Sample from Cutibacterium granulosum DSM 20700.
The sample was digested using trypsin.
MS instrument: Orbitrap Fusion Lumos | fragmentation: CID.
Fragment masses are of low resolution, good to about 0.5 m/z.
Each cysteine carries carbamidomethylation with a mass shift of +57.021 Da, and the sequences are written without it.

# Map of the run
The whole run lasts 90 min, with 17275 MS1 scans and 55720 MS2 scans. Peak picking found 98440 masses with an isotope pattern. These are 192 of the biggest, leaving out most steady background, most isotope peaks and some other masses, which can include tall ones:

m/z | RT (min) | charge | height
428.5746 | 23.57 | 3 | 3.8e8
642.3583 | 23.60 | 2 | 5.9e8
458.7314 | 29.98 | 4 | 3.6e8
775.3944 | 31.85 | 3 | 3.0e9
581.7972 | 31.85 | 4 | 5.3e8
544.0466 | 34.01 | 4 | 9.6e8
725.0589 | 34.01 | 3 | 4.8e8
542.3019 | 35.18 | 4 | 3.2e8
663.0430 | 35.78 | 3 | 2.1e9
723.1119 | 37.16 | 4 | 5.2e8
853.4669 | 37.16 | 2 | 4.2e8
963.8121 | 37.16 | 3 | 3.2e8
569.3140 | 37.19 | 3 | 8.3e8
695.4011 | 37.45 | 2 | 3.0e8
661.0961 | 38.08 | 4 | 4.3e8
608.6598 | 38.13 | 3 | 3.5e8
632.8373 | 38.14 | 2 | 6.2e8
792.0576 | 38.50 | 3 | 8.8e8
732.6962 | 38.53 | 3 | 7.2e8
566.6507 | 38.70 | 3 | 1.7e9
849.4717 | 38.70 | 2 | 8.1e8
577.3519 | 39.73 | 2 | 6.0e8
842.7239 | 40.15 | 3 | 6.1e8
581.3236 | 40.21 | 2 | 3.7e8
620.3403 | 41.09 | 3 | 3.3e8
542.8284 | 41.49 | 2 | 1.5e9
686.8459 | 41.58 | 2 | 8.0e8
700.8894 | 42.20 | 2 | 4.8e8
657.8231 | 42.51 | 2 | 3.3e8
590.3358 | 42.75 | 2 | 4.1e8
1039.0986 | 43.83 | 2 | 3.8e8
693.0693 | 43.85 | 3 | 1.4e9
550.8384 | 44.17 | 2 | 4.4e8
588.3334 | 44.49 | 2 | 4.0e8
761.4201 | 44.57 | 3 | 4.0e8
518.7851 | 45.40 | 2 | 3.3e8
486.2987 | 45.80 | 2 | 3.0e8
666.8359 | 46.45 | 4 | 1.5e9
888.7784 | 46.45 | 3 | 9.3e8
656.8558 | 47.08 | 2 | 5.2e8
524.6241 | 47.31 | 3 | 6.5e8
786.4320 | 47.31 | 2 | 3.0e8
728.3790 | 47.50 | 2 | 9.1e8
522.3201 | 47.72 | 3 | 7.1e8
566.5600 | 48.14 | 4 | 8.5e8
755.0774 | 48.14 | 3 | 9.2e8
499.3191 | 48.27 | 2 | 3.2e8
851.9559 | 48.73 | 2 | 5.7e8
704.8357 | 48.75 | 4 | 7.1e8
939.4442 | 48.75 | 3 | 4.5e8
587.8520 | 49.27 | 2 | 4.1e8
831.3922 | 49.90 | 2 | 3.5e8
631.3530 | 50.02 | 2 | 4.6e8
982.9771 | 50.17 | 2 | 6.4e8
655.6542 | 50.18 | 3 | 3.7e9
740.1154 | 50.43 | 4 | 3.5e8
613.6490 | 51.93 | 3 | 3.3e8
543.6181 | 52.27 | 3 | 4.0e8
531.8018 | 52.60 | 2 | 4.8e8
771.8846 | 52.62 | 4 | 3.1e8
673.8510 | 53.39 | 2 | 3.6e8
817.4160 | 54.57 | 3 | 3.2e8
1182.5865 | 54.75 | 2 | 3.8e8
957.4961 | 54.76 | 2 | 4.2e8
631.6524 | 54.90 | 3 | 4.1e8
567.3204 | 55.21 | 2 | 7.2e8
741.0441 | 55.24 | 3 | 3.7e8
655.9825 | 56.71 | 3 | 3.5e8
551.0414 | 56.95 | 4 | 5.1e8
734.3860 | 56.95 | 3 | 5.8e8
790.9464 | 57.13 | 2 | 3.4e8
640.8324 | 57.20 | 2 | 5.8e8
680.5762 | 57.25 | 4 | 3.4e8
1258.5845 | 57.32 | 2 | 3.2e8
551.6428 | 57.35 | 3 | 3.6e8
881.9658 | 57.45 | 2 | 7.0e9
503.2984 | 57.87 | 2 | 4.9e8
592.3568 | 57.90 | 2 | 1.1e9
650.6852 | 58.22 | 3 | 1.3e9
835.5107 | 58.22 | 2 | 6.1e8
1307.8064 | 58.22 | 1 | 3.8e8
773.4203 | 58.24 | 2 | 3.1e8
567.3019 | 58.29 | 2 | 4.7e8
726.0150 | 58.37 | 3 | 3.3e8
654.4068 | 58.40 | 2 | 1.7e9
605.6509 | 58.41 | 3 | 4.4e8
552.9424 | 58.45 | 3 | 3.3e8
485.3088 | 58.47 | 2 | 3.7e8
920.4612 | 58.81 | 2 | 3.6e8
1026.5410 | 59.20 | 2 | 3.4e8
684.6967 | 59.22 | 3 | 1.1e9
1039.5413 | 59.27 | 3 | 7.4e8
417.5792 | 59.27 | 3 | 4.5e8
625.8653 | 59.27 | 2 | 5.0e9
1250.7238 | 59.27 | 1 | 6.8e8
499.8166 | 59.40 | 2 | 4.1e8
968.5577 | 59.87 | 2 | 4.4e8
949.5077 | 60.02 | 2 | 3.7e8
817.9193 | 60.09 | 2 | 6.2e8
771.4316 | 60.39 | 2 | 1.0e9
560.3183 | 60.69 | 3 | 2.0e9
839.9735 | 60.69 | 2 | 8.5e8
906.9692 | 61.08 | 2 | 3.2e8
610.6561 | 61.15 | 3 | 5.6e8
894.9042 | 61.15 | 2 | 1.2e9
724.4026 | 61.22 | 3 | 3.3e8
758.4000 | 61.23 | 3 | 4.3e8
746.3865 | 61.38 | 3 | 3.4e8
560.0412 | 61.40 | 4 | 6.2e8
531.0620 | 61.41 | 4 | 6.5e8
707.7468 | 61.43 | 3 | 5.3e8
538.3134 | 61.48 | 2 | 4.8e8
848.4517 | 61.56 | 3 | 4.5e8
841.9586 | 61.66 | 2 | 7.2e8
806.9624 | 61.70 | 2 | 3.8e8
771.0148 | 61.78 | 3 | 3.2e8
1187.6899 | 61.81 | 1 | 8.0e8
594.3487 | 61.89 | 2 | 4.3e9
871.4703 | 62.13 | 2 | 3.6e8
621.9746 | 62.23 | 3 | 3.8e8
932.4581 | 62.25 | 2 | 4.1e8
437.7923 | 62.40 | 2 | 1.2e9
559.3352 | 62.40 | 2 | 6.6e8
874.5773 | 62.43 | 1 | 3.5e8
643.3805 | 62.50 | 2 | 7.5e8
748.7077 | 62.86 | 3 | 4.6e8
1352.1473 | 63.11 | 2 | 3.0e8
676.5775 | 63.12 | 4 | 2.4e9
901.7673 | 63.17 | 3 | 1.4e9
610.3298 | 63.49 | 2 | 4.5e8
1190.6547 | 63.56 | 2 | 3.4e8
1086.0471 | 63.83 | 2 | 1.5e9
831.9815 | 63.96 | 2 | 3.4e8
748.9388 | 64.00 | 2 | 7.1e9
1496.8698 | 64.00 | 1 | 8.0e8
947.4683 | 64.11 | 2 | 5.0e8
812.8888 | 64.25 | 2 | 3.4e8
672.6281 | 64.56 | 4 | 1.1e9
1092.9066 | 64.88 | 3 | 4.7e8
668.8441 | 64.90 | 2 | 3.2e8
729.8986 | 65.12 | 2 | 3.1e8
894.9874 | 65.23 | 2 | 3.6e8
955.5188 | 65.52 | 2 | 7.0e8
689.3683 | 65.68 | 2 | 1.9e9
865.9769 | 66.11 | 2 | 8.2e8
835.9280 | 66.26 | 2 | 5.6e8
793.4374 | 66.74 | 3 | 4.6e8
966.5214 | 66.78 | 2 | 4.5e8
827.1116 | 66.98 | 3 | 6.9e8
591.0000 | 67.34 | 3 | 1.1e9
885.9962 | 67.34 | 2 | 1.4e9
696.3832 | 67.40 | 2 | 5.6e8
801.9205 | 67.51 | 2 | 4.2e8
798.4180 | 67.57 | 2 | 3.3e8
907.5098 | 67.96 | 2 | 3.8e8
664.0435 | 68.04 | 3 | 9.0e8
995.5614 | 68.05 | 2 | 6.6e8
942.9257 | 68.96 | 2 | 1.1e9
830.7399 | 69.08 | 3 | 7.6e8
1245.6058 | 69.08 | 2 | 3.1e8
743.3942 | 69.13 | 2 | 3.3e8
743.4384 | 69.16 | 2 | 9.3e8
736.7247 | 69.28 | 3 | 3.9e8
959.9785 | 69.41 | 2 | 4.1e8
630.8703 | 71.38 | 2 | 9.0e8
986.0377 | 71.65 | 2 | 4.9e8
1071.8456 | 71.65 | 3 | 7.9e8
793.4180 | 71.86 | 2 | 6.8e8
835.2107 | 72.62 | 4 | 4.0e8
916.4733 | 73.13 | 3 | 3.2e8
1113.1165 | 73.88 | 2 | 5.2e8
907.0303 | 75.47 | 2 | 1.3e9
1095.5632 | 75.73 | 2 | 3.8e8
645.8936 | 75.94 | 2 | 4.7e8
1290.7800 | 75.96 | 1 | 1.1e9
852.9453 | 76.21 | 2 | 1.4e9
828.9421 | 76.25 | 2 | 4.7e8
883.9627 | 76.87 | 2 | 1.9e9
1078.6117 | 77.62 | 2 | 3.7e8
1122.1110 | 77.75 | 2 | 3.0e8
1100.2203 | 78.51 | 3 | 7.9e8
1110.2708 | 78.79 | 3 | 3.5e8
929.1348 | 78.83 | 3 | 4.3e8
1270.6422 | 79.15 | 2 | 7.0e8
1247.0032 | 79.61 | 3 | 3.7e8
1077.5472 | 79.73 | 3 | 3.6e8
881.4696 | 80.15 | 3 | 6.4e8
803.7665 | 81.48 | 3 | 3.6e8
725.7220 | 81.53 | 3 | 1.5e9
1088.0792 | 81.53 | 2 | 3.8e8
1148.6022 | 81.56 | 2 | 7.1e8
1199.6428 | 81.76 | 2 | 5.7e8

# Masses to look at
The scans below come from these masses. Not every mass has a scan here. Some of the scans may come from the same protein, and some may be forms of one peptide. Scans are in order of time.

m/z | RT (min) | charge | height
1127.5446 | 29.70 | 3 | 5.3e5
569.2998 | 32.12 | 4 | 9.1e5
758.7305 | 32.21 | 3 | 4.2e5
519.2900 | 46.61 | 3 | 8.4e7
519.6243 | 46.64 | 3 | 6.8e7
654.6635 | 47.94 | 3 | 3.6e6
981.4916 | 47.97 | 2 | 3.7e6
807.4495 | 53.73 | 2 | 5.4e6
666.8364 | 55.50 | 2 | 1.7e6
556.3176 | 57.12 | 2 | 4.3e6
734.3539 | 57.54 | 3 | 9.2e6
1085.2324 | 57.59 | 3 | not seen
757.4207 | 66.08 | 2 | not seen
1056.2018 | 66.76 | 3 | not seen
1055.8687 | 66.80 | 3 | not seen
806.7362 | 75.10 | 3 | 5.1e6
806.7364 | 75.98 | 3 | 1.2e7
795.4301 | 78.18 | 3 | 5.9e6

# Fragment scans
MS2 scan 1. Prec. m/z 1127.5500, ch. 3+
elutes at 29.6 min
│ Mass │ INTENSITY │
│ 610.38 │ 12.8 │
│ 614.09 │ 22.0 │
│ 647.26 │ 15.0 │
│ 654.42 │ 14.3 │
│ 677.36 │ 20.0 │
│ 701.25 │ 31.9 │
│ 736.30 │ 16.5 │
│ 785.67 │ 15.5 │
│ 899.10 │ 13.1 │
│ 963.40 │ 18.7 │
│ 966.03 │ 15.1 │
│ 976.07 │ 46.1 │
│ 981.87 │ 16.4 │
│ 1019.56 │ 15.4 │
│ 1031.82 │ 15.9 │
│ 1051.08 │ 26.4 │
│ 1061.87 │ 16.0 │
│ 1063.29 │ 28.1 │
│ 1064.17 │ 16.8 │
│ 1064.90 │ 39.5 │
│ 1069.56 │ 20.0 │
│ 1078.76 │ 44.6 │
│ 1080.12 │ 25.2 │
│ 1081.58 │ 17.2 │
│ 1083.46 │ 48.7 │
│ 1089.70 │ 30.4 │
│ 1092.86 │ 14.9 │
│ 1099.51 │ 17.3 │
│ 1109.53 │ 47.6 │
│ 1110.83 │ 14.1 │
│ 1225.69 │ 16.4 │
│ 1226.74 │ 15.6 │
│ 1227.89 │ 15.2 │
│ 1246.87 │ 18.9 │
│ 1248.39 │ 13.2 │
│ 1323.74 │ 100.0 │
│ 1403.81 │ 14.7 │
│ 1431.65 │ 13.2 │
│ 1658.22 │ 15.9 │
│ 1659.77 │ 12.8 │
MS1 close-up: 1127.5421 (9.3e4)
Peak annotations: -
Plausible peptides: unknown

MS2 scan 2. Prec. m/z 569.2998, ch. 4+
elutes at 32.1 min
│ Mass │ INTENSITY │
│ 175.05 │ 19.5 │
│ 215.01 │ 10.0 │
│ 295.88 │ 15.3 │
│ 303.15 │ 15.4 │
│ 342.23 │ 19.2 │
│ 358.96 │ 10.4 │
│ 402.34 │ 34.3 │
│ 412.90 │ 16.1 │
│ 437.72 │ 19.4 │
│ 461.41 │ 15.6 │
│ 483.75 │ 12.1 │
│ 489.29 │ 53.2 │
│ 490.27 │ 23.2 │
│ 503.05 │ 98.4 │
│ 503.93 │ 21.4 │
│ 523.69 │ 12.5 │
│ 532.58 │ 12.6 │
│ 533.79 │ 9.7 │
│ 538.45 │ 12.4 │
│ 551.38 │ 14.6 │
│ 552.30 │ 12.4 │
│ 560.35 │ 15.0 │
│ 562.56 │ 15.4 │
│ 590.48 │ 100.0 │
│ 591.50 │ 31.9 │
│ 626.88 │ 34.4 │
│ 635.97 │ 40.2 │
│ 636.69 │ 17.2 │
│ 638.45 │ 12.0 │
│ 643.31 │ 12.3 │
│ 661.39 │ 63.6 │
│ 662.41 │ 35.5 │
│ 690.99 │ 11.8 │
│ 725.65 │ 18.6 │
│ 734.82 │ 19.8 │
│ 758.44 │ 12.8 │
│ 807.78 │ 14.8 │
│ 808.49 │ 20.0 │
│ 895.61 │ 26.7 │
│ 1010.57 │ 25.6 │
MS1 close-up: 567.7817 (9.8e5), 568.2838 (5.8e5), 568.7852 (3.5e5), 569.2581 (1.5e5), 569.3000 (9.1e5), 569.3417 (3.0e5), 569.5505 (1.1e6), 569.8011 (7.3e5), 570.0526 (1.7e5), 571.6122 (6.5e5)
Peak annotations:
  175.05 y1 +R
  303.15 y2 +Q
  402.34 y3 +V
  489.29 y4 +S
  590.48 y5 +T
  295.88 y5++
  661.39 y6 +A
  808.49 y7 +F
  895.61 y8 +S
  1010.57 y9 +D
  635.97 y11++ +PY
  215.01 b3++ +RRD
  503.05 b8++
  551.38 b9++ +P
  807.78 b13++
  562.56 b14+++ +A
  643.31 y6-H2O
  626.88 y11-H2O++
  490.27 y4 isotope
  591.50 y5 isotope
  662.41 y6 isotope
Plausible peptides: {"RRDVLVQHPYDSFATSVQR": 0.99}
Protein: Polyphosphate kinase (ppk, U1FC90)

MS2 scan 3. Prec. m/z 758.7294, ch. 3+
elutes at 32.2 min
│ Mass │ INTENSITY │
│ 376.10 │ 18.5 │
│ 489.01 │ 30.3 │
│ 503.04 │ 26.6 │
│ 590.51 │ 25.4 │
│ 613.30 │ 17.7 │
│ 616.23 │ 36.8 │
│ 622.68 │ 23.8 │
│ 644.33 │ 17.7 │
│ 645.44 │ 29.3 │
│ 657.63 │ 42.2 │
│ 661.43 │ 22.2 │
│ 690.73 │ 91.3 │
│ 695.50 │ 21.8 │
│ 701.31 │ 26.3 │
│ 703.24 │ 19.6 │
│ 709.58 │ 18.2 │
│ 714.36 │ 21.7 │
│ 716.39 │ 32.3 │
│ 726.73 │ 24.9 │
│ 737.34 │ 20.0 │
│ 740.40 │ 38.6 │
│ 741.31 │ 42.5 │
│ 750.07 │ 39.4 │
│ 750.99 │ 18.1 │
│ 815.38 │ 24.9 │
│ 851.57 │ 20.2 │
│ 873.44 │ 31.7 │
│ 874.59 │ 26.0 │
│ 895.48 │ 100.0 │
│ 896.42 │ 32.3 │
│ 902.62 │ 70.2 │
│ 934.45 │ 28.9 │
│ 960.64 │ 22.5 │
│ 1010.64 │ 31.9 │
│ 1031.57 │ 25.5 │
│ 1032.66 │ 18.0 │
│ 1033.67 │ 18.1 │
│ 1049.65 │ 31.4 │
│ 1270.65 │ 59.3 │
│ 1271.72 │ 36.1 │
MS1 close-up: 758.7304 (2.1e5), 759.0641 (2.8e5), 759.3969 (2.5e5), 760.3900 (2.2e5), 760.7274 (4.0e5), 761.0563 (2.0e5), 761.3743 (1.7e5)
Same neutral mass as scan 2, at another charge and at about the same time. Shared peaks include that scan's b8++, y4, y5, y6, y8 and y9.
Peak annotations:
  489.01 y4
  590.51 y5 +T
  661.43 y6 +A
  895.48 y8 +SF
  1010.64 y9 +D
  1270.65 y11 +PY
  503.04 b8++
  690.73 b11++ +PYD
  644.33 y6-NH3
  896.42 y8 isotope
  1271.72 y11 isotope
Plausible peptides: {"RRDVLVQHPYDSFATSVQR": 0.90}
Protein: Polyphosphate kinase (ppk, U1FC90)

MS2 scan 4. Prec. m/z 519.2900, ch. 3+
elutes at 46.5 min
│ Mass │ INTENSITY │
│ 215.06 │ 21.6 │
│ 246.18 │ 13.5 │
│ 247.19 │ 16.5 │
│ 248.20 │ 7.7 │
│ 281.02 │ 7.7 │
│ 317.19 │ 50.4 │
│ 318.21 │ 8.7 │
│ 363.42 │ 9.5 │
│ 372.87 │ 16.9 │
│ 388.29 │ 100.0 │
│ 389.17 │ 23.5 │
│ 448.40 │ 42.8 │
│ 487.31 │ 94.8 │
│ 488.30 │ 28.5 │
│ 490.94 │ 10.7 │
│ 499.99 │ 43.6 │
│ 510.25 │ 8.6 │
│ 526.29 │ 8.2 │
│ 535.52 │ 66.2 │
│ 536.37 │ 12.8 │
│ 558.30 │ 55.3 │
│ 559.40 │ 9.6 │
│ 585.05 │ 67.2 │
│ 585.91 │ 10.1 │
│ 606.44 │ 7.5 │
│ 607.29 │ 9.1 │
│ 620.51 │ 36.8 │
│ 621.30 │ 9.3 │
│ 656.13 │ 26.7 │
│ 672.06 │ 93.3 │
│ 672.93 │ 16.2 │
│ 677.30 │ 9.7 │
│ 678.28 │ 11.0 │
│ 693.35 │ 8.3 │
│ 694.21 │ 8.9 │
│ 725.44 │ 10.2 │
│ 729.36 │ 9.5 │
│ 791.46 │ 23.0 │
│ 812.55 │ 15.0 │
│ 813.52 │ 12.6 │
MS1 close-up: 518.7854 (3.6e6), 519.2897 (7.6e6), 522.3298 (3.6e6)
Peak annotations:
  246.18 y2 +AR
  317.19 y3 +A
  388.29 y4 +A
  487.31 y5 +V
  558.30 y6 +A
  372.87 y7++ +W
  693.35 y13++
  725.44 b7
  363.42 b7++
  812.55 b8 +S
  499.99 b9++ +W
  535.52 b10++ +A
  585.05 b11++ +V
  620.51 b12++ +A
  490.94 b9-H2O++
  526.29 b10-H2O++
  656.13 b13++ or y12-H2O++
  389.17 y4 isotope
  488.30 y5 isotope
  559.40 y6 isotope
Plausible peptides: {"VAGRPMLSWAVAAAR": 0.99}
Protein: Bifunctional protein GlmU (glmU, A0A9X5LSL4)

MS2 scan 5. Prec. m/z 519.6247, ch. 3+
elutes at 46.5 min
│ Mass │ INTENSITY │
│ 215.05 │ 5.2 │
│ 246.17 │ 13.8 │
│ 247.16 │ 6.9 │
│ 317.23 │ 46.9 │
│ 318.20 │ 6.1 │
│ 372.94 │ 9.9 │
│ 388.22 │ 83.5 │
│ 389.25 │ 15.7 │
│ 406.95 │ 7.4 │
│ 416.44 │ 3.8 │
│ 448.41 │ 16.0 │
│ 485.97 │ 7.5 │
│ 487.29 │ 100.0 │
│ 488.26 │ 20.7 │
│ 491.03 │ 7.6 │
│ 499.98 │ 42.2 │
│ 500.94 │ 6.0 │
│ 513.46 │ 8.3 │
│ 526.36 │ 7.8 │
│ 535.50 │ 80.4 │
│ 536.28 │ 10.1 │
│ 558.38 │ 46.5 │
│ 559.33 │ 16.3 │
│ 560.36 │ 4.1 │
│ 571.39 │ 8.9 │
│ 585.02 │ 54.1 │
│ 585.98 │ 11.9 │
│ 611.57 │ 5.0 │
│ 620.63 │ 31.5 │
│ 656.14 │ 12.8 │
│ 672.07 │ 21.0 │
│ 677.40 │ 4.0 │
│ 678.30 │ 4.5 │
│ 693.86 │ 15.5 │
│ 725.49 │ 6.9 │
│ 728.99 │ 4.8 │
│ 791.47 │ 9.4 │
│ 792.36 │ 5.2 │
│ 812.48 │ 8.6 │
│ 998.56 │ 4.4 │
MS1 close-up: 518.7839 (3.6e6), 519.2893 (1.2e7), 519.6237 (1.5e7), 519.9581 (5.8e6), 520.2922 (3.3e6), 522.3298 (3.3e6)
Peak annotations:
  246.17 y2 +AR
  317.23 y3 +A
  388.22 y4 +A
  487.29 y5 +V
  558.38 y6 +A
  372.94 y7++ +W
  416.44 y8++ +S
  693.86 y13++
  728.99 y14++ +A
  725.49 b7
  812.48 b8 +S
  406.95 b8++
  998.56 b9 +W
  499.98 b9++
  535.50 b10++ +A
  585.02 b11++ +V
  620.63 b12++ +A
  526.36 b10-H2O++
  611.57 b12-H2O++
  656.14 b13++ or y12-H2O++
  513.46 prec-H2O+++
  389.25 y4 isotope
  488.26 y5 isotope
  559.33 y6 isotope
Plausible peptides: {"VAGRPMLSWAVAAAR via the M+1 peak": 0.99}
Protein: Bifunctional protein GlmU (glmU, A0A9X5LSL4)

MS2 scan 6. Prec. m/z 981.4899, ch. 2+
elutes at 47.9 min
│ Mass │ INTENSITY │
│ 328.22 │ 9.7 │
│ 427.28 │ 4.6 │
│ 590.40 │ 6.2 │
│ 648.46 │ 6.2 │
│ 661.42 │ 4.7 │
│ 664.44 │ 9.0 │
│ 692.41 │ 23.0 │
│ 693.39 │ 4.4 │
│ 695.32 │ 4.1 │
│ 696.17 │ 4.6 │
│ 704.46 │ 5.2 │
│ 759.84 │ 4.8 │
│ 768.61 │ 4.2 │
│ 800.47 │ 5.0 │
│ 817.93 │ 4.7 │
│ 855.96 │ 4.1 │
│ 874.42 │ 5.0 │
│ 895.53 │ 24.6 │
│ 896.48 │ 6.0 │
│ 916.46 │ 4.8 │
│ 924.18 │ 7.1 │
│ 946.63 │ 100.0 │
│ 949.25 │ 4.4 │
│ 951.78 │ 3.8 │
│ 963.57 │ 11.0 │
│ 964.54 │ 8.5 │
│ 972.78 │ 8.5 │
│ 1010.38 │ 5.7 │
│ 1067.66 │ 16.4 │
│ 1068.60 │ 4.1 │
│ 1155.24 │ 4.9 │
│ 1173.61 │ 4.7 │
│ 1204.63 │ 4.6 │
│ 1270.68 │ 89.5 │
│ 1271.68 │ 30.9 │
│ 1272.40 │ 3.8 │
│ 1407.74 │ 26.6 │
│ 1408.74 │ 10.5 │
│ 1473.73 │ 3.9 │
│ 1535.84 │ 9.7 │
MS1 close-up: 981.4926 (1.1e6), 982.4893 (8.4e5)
Relative to scan 3, the neutral mass is about 312.20 Da lighter. Recurring here: scan 3's y5, y6, y8 and y11.
Peak annotations:
  590.40 y5
  661.42 y6 +A
  895.53 y8 +SF
  1173.61 y10 +YD
  1270.68 y11 +P
  1407.74 y12 +H
  704.46 y12++
  1535.84 y13 +Q
  768.61 y13++
  817.93 y14++ +V
  874.42 y15++ +L
  924.18 y16++ +V
  328.22 b3 +DVL
  427.28 b4 +V
  692.41 b6 +QH
  1067.66 b9 +PYD
  1473.73 b13
  664.44 a6
  972.78 prec-H2O++
  693.39 b6 isotope
  896.48 y8 isotope
  1068.60 b9 isotope
  1271.68 y11 isotope
  1408.74 y12 isotope
Plausible peptides: {"DVLVQHPYDSFATSVQR": 0.99}
Protein: Polyphosphate kinase (ppk, U1FC90)

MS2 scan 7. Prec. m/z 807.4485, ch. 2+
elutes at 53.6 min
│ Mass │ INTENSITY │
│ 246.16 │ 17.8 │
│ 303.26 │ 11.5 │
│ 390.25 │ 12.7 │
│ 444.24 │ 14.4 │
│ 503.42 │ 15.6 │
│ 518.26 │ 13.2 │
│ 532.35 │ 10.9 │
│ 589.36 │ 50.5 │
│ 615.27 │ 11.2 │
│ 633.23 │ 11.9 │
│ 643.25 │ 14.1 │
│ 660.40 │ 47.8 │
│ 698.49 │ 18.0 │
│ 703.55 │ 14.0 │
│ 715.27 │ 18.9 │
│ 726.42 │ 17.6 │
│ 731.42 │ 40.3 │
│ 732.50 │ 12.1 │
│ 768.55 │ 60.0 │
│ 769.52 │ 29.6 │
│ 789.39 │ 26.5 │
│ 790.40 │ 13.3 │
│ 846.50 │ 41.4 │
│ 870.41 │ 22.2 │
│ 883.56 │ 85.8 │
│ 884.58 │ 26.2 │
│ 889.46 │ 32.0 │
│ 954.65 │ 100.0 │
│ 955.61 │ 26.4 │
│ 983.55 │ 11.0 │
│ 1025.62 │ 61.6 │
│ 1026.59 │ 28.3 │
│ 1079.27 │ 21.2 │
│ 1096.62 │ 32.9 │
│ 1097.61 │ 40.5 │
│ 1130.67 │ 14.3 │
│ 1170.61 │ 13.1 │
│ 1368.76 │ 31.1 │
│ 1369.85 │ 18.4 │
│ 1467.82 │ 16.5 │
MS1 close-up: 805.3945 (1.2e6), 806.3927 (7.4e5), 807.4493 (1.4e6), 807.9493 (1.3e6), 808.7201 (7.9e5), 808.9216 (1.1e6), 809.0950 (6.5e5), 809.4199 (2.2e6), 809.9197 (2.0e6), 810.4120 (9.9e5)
Peak annotations:
  444.24 y4
  768.55 y7 +PQV
  883.56 y8 +D
  954.65 y9 +A
  1025.62 y10 +A
  1096.62 y11 +A
  390.25 b3 +FIE
  518.26 b4 +Q
  589.36 b5 +A
  660.40 b6 +A
  731.42 b7 +A
  846.50 b8 +D
  1170.61 b11 +PQV
  1467.82 b14 +LAI
  643.25 b6-NH3
  732.50 b7 isotope
  769.52 y7 isotope
  884.58 y8 isotope
  955.61 y9 isotope
  1026.59 y10 isotope
Plausible peptides: {"FIEQAAADPQVLAIK": 0.99}
Protein: Polyphosphate kinase (ppk, U1FC90)

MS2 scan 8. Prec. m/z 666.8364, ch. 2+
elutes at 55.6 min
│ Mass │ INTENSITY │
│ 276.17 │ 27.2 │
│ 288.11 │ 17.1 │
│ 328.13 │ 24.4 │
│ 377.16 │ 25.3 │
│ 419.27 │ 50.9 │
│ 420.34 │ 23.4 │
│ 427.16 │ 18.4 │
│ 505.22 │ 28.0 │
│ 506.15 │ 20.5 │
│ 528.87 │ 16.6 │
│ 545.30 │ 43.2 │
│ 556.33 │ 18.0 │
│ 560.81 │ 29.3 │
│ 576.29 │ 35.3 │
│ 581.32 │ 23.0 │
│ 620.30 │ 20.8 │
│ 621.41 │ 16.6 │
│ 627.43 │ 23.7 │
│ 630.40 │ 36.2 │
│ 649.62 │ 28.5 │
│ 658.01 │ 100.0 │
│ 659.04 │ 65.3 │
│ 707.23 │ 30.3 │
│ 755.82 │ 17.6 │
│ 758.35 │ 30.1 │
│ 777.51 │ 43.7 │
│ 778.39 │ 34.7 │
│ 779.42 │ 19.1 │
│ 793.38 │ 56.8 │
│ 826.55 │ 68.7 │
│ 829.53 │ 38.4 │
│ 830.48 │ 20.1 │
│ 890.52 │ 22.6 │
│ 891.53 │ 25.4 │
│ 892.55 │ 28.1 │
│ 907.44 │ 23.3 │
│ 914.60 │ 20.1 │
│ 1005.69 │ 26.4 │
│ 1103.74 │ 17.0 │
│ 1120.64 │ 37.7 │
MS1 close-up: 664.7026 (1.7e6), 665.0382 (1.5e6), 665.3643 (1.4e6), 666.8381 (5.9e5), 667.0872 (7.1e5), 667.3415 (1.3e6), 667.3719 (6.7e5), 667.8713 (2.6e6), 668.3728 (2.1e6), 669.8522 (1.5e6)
Peak annotations: -
Plausible peptides: no confident match

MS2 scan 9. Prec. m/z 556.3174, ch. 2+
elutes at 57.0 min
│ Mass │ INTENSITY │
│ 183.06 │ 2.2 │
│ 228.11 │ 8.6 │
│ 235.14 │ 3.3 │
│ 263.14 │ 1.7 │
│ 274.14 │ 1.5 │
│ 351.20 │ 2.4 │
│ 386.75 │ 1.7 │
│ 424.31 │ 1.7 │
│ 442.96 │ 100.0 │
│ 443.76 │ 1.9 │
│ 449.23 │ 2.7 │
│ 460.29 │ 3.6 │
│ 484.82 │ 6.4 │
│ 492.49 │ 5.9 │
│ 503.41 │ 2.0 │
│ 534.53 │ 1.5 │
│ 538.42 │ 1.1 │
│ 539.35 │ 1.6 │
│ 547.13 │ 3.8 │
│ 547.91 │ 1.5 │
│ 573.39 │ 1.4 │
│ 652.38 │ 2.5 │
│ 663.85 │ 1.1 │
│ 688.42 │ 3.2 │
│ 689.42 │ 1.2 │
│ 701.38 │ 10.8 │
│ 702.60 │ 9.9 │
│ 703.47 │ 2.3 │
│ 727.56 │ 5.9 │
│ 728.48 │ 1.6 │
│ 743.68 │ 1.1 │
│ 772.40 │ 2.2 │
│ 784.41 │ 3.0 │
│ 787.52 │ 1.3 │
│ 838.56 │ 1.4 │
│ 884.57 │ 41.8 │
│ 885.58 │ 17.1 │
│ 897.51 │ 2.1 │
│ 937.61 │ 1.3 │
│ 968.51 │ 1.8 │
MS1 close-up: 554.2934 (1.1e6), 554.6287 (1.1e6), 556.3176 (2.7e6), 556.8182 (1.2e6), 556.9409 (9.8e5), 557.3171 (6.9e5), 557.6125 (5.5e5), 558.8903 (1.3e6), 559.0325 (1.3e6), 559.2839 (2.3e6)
Peak annotations:
  460.29 y3 +WVR
  573.39 y4 +L
  688.42 y5 +D
  884.57 y7 +PV
  442.96 y7++
  492.49 y8++ +V
  228.11 b3 +AGV
  424.31 b5 +PV
  652.38 b7 +DL
  689.42 y5 isotope
  885.58 y7 isotope
Plausible peptides: {"AGVPVDLWVR": 0.99}
Protein: Polyphosphate kinase (ppk, U1FC90)

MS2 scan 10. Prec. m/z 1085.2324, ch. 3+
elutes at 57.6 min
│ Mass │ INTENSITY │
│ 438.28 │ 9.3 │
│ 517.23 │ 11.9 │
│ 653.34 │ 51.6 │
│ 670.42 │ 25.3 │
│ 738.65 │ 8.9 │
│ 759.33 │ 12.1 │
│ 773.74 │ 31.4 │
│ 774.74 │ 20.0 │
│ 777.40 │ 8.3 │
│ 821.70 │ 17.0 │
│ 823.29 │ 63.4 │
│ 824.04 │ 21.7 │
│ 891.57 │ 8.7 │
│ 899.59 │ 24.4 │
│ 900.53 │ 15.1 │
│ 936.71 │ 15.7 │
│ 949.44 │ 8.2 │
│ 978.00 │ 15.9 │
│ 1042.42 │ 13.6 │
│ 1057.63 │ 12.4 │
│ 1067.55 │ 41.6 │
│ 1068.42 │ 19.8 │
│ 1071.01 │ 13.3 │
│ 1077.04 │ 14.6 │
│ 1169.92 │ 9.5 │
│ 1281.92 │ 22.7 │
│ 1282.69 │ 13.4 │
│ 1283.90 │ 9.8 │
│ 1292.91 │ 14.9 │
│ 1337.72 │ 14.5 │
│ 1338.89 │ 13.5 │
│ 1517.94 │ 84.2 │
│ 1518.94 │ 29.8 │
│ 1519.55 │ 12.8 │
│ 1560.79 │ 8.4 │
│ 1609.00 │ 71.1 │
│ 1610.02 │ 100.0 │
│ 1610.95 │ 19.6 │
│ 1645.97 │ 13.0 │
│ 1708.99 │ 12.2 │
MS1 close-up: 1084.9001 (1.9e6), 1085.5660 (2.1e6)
Peak annotations: -
Plausible peptides: unidentified

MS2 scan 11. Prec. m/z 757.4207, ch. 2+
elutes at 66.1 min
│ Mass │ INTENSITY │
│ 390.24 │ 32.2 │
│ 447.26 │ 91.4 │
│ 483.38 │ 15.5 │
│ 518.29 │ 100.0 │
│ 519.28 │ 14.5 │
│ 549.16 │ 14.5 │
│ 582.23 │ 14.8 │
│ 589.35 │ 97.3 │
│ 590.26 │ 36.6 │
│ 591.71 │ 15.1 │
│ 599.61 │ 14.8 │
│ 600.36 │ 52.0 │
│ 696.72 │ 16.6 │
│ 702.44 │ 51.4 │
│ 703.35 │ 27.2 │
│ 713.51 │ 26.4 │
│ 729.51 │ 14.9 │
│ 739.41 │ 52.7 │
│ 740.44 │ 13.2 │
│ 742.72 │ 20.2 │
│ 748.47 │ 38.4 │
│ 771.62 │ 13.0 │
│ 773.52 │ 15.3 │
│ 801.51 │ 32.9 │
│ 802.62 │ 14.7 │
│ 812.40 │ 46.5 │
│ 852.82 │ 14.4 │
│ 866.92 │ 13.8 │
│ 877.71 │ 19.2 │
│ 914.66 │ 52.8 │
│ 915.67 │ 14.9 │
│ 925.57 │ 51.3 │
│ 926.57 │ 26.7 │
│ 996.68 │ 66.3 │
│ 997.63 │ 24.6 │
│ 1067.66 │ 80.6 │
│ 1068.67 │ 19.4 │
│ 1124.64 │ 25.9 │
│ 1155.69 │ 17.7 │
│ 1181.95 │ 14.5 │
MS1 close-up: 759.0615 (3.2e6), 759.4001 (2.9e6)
Peak annotations:
  390.24 y4
  447.26 y5 +G
  518.29 y6 +A
  589.35 y7 +A
  702.44 y8 +L
  801.51 y9 +V
  914.66 y10 +I
  1155.69 y13 +AAV
  600.36 b7
  713.51 b8 +I
  812.40 b9 +V
  925.57 b10 +L
  996.68 b11 +A
  1067.66 b12 +A
  1124.64 b13 +G
  483.38 b6-H2O
  582.23 b7-H2O
  748.47 prec-H2O++
  519.28 y6 isotope
  590.26 y7 isotope
  703.35 y8 isotope
  802.62 y9 isotope
  915.67 y10 isotope
  926.57 b10 isotope
  997.63 b11 isotope
  1068.67 b12 isotope
Plausible peptides: {"SDGVAAVIVLAAGGGTR": 0.99}
Protein: Bifunctional protein GlmU (glmU, A0A9X5LSL4)

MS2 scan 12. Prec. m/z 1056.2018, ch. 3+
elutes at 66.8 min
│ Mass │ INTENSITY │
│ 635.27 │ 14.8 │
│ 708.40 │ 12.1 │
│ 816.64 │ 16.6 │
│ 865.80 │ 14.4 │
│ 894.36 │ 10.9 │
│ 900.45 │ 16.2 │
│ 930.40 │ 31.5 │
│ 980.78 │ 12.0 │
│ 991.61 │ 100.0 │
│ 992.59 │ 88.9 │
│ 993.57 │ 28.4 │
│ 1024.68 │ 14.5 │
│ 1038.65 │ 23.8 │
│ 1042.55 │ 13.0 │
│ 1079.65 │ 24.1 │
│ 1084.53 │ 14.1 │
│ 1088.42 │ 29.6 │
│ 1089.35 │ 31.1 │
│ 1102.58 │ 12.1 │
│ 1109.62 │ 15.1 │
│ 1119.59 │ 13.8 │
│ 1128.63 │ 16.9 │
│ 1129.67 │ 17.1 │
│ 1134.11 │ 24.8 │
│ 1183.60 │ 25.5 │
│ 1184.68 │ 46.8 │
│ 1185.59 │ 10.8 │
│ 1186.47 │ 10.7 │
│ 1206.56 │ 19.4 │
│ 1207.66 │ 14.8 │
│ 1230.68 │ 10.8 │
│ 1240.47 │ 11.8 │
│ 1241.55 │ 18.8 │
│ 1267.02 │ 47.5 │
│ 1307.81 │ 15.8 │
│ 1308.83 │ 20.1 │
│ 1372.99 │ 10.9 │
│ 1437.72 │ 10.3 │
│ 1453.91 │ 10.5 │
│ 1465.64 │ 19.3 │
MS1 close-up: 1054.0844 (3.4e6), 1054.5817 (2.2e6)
Peak annotations:
  708.40 y6
  894.36 y8 +AD
  991.61 y9 +P
  1308.83 y12 +TSQ[+0.9840]
  1437.72 y13 +E
  1042.55 y19++
  1267.02 y23++
  1453.91 y26++ +NFL
  635.27 b5
  865.80 b15++
  930.40 b16++ +E
  980.78 b17++ +T
  1079.65 b19-H2O++
Plausible peptides: {"YPNFLPITHPHLAEVETSQ[+0.9840]PADMFAAIR": 0.15, "YPN[+0.9840]FLPITHPHLAEVETSQPADMFAAIR": 0.10, "other": 0.75}
Same sequence; the site is what is uncertain.
Protein: Polyphosphate kinase (ppk, U1FC90), if the peptide is right

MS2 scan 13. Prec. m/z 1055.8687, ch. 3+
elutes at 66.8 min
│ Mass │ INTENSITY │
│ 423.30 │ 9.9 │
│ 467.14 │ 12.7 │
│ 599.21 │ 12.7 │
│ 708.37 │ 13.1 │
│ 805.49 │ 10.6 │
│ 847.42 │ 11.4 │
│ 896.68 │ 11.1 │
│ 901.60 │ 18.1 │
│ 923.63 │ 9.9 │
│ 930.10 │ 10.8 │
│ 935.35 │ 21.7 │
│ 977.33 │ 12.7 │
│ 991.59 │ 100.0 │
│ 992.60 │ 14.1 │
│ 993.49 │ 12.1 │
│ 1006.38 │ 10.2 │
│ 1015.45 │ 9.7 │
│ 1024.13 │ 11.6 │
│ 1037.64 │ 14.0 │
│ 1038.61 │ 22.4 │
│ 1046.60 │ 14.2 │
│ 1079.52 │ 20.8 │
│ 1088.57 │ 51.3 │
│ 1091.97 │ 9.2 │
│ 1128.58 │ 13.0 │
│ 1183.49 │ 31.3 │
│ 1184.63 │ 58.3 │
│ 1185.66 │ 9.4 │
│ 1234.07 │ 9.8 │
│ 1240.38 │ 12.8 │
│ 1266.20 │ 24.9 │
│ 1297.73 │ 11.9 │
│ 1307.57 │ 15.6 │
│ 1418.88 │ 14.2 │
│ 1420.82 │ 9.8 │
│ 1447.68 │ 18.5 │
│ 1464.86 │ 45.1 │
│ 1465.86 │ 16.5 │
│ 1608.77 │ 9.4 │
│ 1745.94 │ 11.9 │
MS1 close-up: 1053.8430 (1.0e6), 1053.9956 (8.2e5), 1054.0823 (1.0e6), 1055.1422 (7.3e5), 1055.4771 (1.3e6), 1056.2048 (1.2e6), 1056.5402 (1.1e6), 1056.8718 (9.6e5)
Peak annotations:
  708.37 y6
  991.59 y9 +PAD
  1307.57 y12 +TSQ
  1266.20 y23++
  423.30 b7++
  930.10 b16++
  1024.13 b18++ +TS
  805.49 y7-H2O
  1015.45 b18-NH3++ or b18-H2O++
  1079.52 b19-NH3++ or b19-H2O++
  992.60 y9 isotope
Plausible peptides: {"YPNFLPITHPHLAEVETSQPADMFAAIR": 0.60, "other": 0.40}
Protein: Polyphosphate kinase (ppk, U1FC90), if the peptide is right

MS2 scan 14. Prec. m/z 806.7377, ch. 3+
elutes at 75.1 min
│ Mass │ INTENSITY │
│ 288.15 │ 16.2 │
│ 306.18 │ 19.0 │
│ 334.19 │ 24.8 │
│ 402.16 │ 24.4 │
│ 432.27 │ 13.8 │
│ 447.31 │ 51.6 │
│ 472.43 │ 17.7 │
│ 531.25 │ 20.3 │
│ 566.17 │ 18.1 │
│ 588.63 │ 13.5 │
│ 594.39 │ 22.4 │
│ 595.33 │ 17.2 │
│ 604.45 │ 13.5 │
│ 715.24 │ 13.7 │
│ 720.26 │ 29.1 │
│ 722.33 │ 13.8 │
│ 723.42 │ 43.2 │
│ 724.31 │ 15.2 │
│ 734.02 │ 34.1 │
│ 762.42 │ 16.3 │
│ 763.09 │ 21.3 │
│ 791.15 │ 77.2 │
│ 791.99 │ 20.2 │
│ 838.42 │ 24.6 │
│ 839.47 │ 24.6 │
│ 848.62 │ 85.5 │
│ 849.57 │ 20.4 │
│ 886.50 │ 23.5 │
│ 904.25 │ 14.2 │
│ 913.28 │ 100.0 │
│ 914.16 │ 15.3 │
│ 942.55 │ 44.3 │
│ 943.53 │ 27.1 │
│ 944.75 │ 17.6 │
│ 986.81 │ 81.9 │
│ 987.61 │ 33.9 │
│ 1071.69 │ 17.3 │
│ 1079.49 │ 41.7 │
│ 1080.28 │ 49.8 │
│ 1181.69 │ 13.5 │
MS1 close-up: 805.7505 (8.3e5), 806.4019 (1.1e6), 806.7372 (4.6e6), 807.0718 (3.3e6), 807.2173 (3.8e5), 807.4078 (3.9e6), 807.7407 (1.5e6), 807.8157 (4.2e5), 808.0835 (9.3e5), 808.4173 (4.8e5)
Peak annotations:
  886.50 y8
  734.02 y14++
  762.42 y15++ +G
  791.15 y16++ +G
  848.62 y17++ +N[+0.9840]
  566.17 y17+++
  913.28 y18++ +E
  986.81 y19++ +F
  1079.49 y20++ +W
  720.26 y20+++
  447.31 b3 +IFW
  594.39 b4 +F
  723.42 b5 +E
  838.42 b6 +N[+0.9840]
  904.25 y18-H2O++
  724.31 b5 isotope
Plausible peptides: {"IFWFEN[+0.9840]GGSPIVAIGSADLMHR": 0.85, "other": 0.15}
Protein: Polyphosphate kinase (ppk, U1FC90)

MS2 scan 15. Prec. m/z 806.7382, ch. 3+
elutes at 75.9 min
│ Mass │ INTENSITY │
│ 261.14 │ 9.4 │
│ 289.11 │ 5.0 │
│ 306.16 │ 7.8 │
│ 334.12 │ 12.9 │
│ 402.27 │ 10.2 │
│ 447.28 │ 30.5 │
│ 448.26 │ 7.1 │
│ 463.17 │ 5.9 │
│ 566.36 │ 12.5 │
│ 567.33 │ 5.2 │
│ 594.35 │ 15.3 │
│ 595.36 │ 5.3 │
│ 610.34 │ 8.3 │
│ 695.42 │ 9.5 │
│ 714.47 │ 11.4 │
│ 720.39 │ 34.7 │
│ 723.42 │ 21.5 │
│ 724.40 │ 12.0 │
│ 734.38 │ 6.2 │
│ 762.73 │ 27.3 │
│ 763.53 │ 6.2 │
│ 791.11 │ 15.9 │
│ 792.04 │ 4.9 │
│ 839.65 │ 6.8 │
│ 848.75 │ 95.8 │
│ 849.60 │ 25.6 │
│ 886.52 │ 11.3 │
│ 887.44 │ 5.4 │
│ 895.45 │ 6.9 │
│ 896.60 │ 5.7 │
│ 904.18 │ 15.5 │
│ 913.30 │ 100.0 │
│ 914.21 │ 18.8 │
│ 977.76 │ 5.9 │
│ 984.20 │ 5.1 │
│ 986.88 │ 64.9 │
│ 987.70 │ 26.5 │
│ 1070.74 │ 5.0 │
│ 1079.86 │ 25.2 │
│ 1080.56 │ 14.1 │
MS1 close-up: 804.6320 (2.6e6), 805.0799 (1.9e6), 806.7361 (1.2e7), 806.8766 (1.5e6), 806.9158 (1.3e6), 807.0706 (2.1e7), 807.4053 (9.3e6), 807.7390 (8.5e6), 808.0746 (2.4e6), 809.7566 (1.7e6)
The same precursor as scan 14. Recurring here: scan 14's y8, y15++, y16++, y17++, y18++, y19++, y20++ and y20+++.
Peak annotations:
  886.52 y8
  762.73 y15++
  791.11 y16++ +G
  848.75 y17++ +N[+0.9840]
  913.30 y18++ +E
  986.88 y19++ +F
  1079.86 y20++ +W
  720.39 y20+++
  261.14 b2 +IF
  447.28 b3 +W
  594.35 b4 +F
  723.42 b5 +E
  895.45 b7 +N[+0.9840]G
  904.18 y18-H2O++
  695.42 a5
  566.36 a4 or y17+++
  448.26 b3 isotope
  595.36 b4 isotope
  887.44 y8 isotope
Plausible peptides: {"IFWFEN[+0.9840]GGSPIVAIGSADLMHR": 0.70, "other": 0.30}
Protein: Polyphosphate kinase (ppk, U1FC90), if the peptide is right

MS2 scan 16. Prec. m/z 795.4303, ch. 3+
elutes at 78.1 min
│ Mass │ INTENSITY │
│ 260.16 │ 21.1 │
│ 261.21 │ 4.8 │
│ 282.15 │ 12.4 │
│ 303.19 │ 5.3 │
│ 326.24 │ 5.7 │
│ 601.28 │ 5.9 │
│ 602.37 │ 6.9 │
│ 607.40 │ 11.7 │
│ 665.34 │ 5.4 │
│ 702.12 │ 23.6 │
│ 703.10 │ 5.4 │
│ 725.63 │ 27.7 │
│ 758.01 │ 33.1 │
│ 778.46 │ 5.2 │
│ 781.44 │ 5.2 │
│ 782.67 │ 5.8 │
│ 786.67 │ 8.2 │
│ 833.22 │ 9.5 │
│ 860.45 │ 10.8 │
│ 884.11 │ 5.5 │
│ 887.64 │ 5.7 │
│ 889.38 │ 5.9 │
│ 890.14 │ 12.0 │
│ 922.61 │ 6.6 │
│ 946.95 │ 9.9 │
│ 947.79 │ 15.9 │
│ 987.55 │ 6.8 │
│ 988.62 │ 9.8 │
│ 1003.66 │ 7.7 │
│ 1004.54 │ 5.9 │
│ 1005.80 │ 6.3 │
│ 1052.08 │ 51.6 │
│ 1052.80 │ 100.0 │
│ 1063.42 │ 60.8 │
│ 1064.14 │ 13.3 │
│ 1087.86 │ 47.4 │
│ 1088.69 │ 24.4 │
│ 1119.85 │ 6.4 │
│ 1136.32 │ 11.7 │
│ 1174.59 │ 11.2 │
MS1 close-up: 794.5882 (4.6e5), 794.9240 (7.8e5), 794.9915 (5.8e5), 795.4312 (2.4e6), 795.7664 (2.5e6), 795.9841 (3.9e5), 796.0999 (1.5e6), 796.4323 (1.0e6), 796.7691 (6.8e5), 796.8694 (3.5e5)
Peak annotations:
  260.16 y2 +LK
  860.45 y7
  782.67 y14++
  833.22 y15++ +T
  889.38 y16++ +L
  946.95 y17++ +D
  1003.66 y18++ +L
  1052.08 y19++ +P
  1087.86 y20++ +A
  725.63 y20+++
  1136.32 y21++ +P
  758.01 y21+++
  282.15 b3 +LPA
  607.40 b6 +PLD
  947.79 b18++
  1005.80 b19++ +D
  1063.42 b20++ +D
  1119.85 b21++ +L
Plausible peptides: {"LPAPLDLTGLFSLADVDRDDLK": 0.99}
Protein: Polyphosphate kinase (ppk, U1FC90)

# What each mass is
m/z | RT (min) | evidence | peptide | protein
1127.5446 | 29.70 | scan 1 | not assigned | -
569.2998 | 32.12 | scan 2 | RRDVLVQHPYDSFATSVQR | ppk
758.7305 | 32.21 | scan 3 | RRDVLVQHPYDSFATSVQR | ppk
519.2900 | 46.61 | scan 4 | VAGRPMLSWAVAAAR | glmU
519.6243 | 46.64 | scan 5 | VAGRPMLSWAVAAAR via the M+1 peak | glmU
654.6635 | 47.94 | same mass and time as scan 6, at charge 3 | DVLVQHPYDSFATSVQR | ppk
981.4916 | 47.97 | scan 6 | DVLVQHPYDSFATSVQR | ppk
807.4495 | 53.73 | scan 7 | FIEQAAADPQVLAIK | ppk
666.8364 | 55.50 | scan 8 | not assigned | -
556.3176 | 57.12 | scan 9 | AGVPVDLWVR | ppk
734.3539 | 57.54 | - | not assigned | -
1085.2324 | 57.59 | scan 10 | not assigned | -
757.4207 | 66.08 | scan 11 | SDGVAAVIVLAAGGGTR | glmU
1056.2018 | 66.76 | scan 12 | YPNFLPITHPHLAEVETSQ[+0.9840]PADMFAAIR (only a guess) | ppk, if the peptide is right
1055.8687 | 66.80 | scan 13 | YPNFLPITHPHLAEVETSQPADMFAAIR (uncertain) | ppk, if the peptide is right
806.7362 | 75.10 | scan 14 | IFWFEN[+0.9840]GGSPIVAIGSADLMHR | ppk
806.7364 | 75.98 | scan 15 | IFWFEN[+0.9840]GGSPIVAIGSADLMHR (uncertain) | ppk, if the peptide is right
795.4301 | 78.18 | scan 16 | LPAPLDLTGLFSLADVDRDDLK | ppk

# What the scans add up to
- Scans 2, 3, 6, 7, 9, 14 and 16: 6 peptides of Polyphosphate kinase (ppk, U1FC90). These scans cover residues 303-324, 353-386, 571-580 and 611-632 of its 703 residues. Scans 12, 13 and 15 may belong here too.
- Scans 4, 5 and 11: 2 peptides of Bifunctional protein GlmU (glmU, A0A9X5LSL4). These scans cover residues 8-24 and 36-50 of its 470 residues.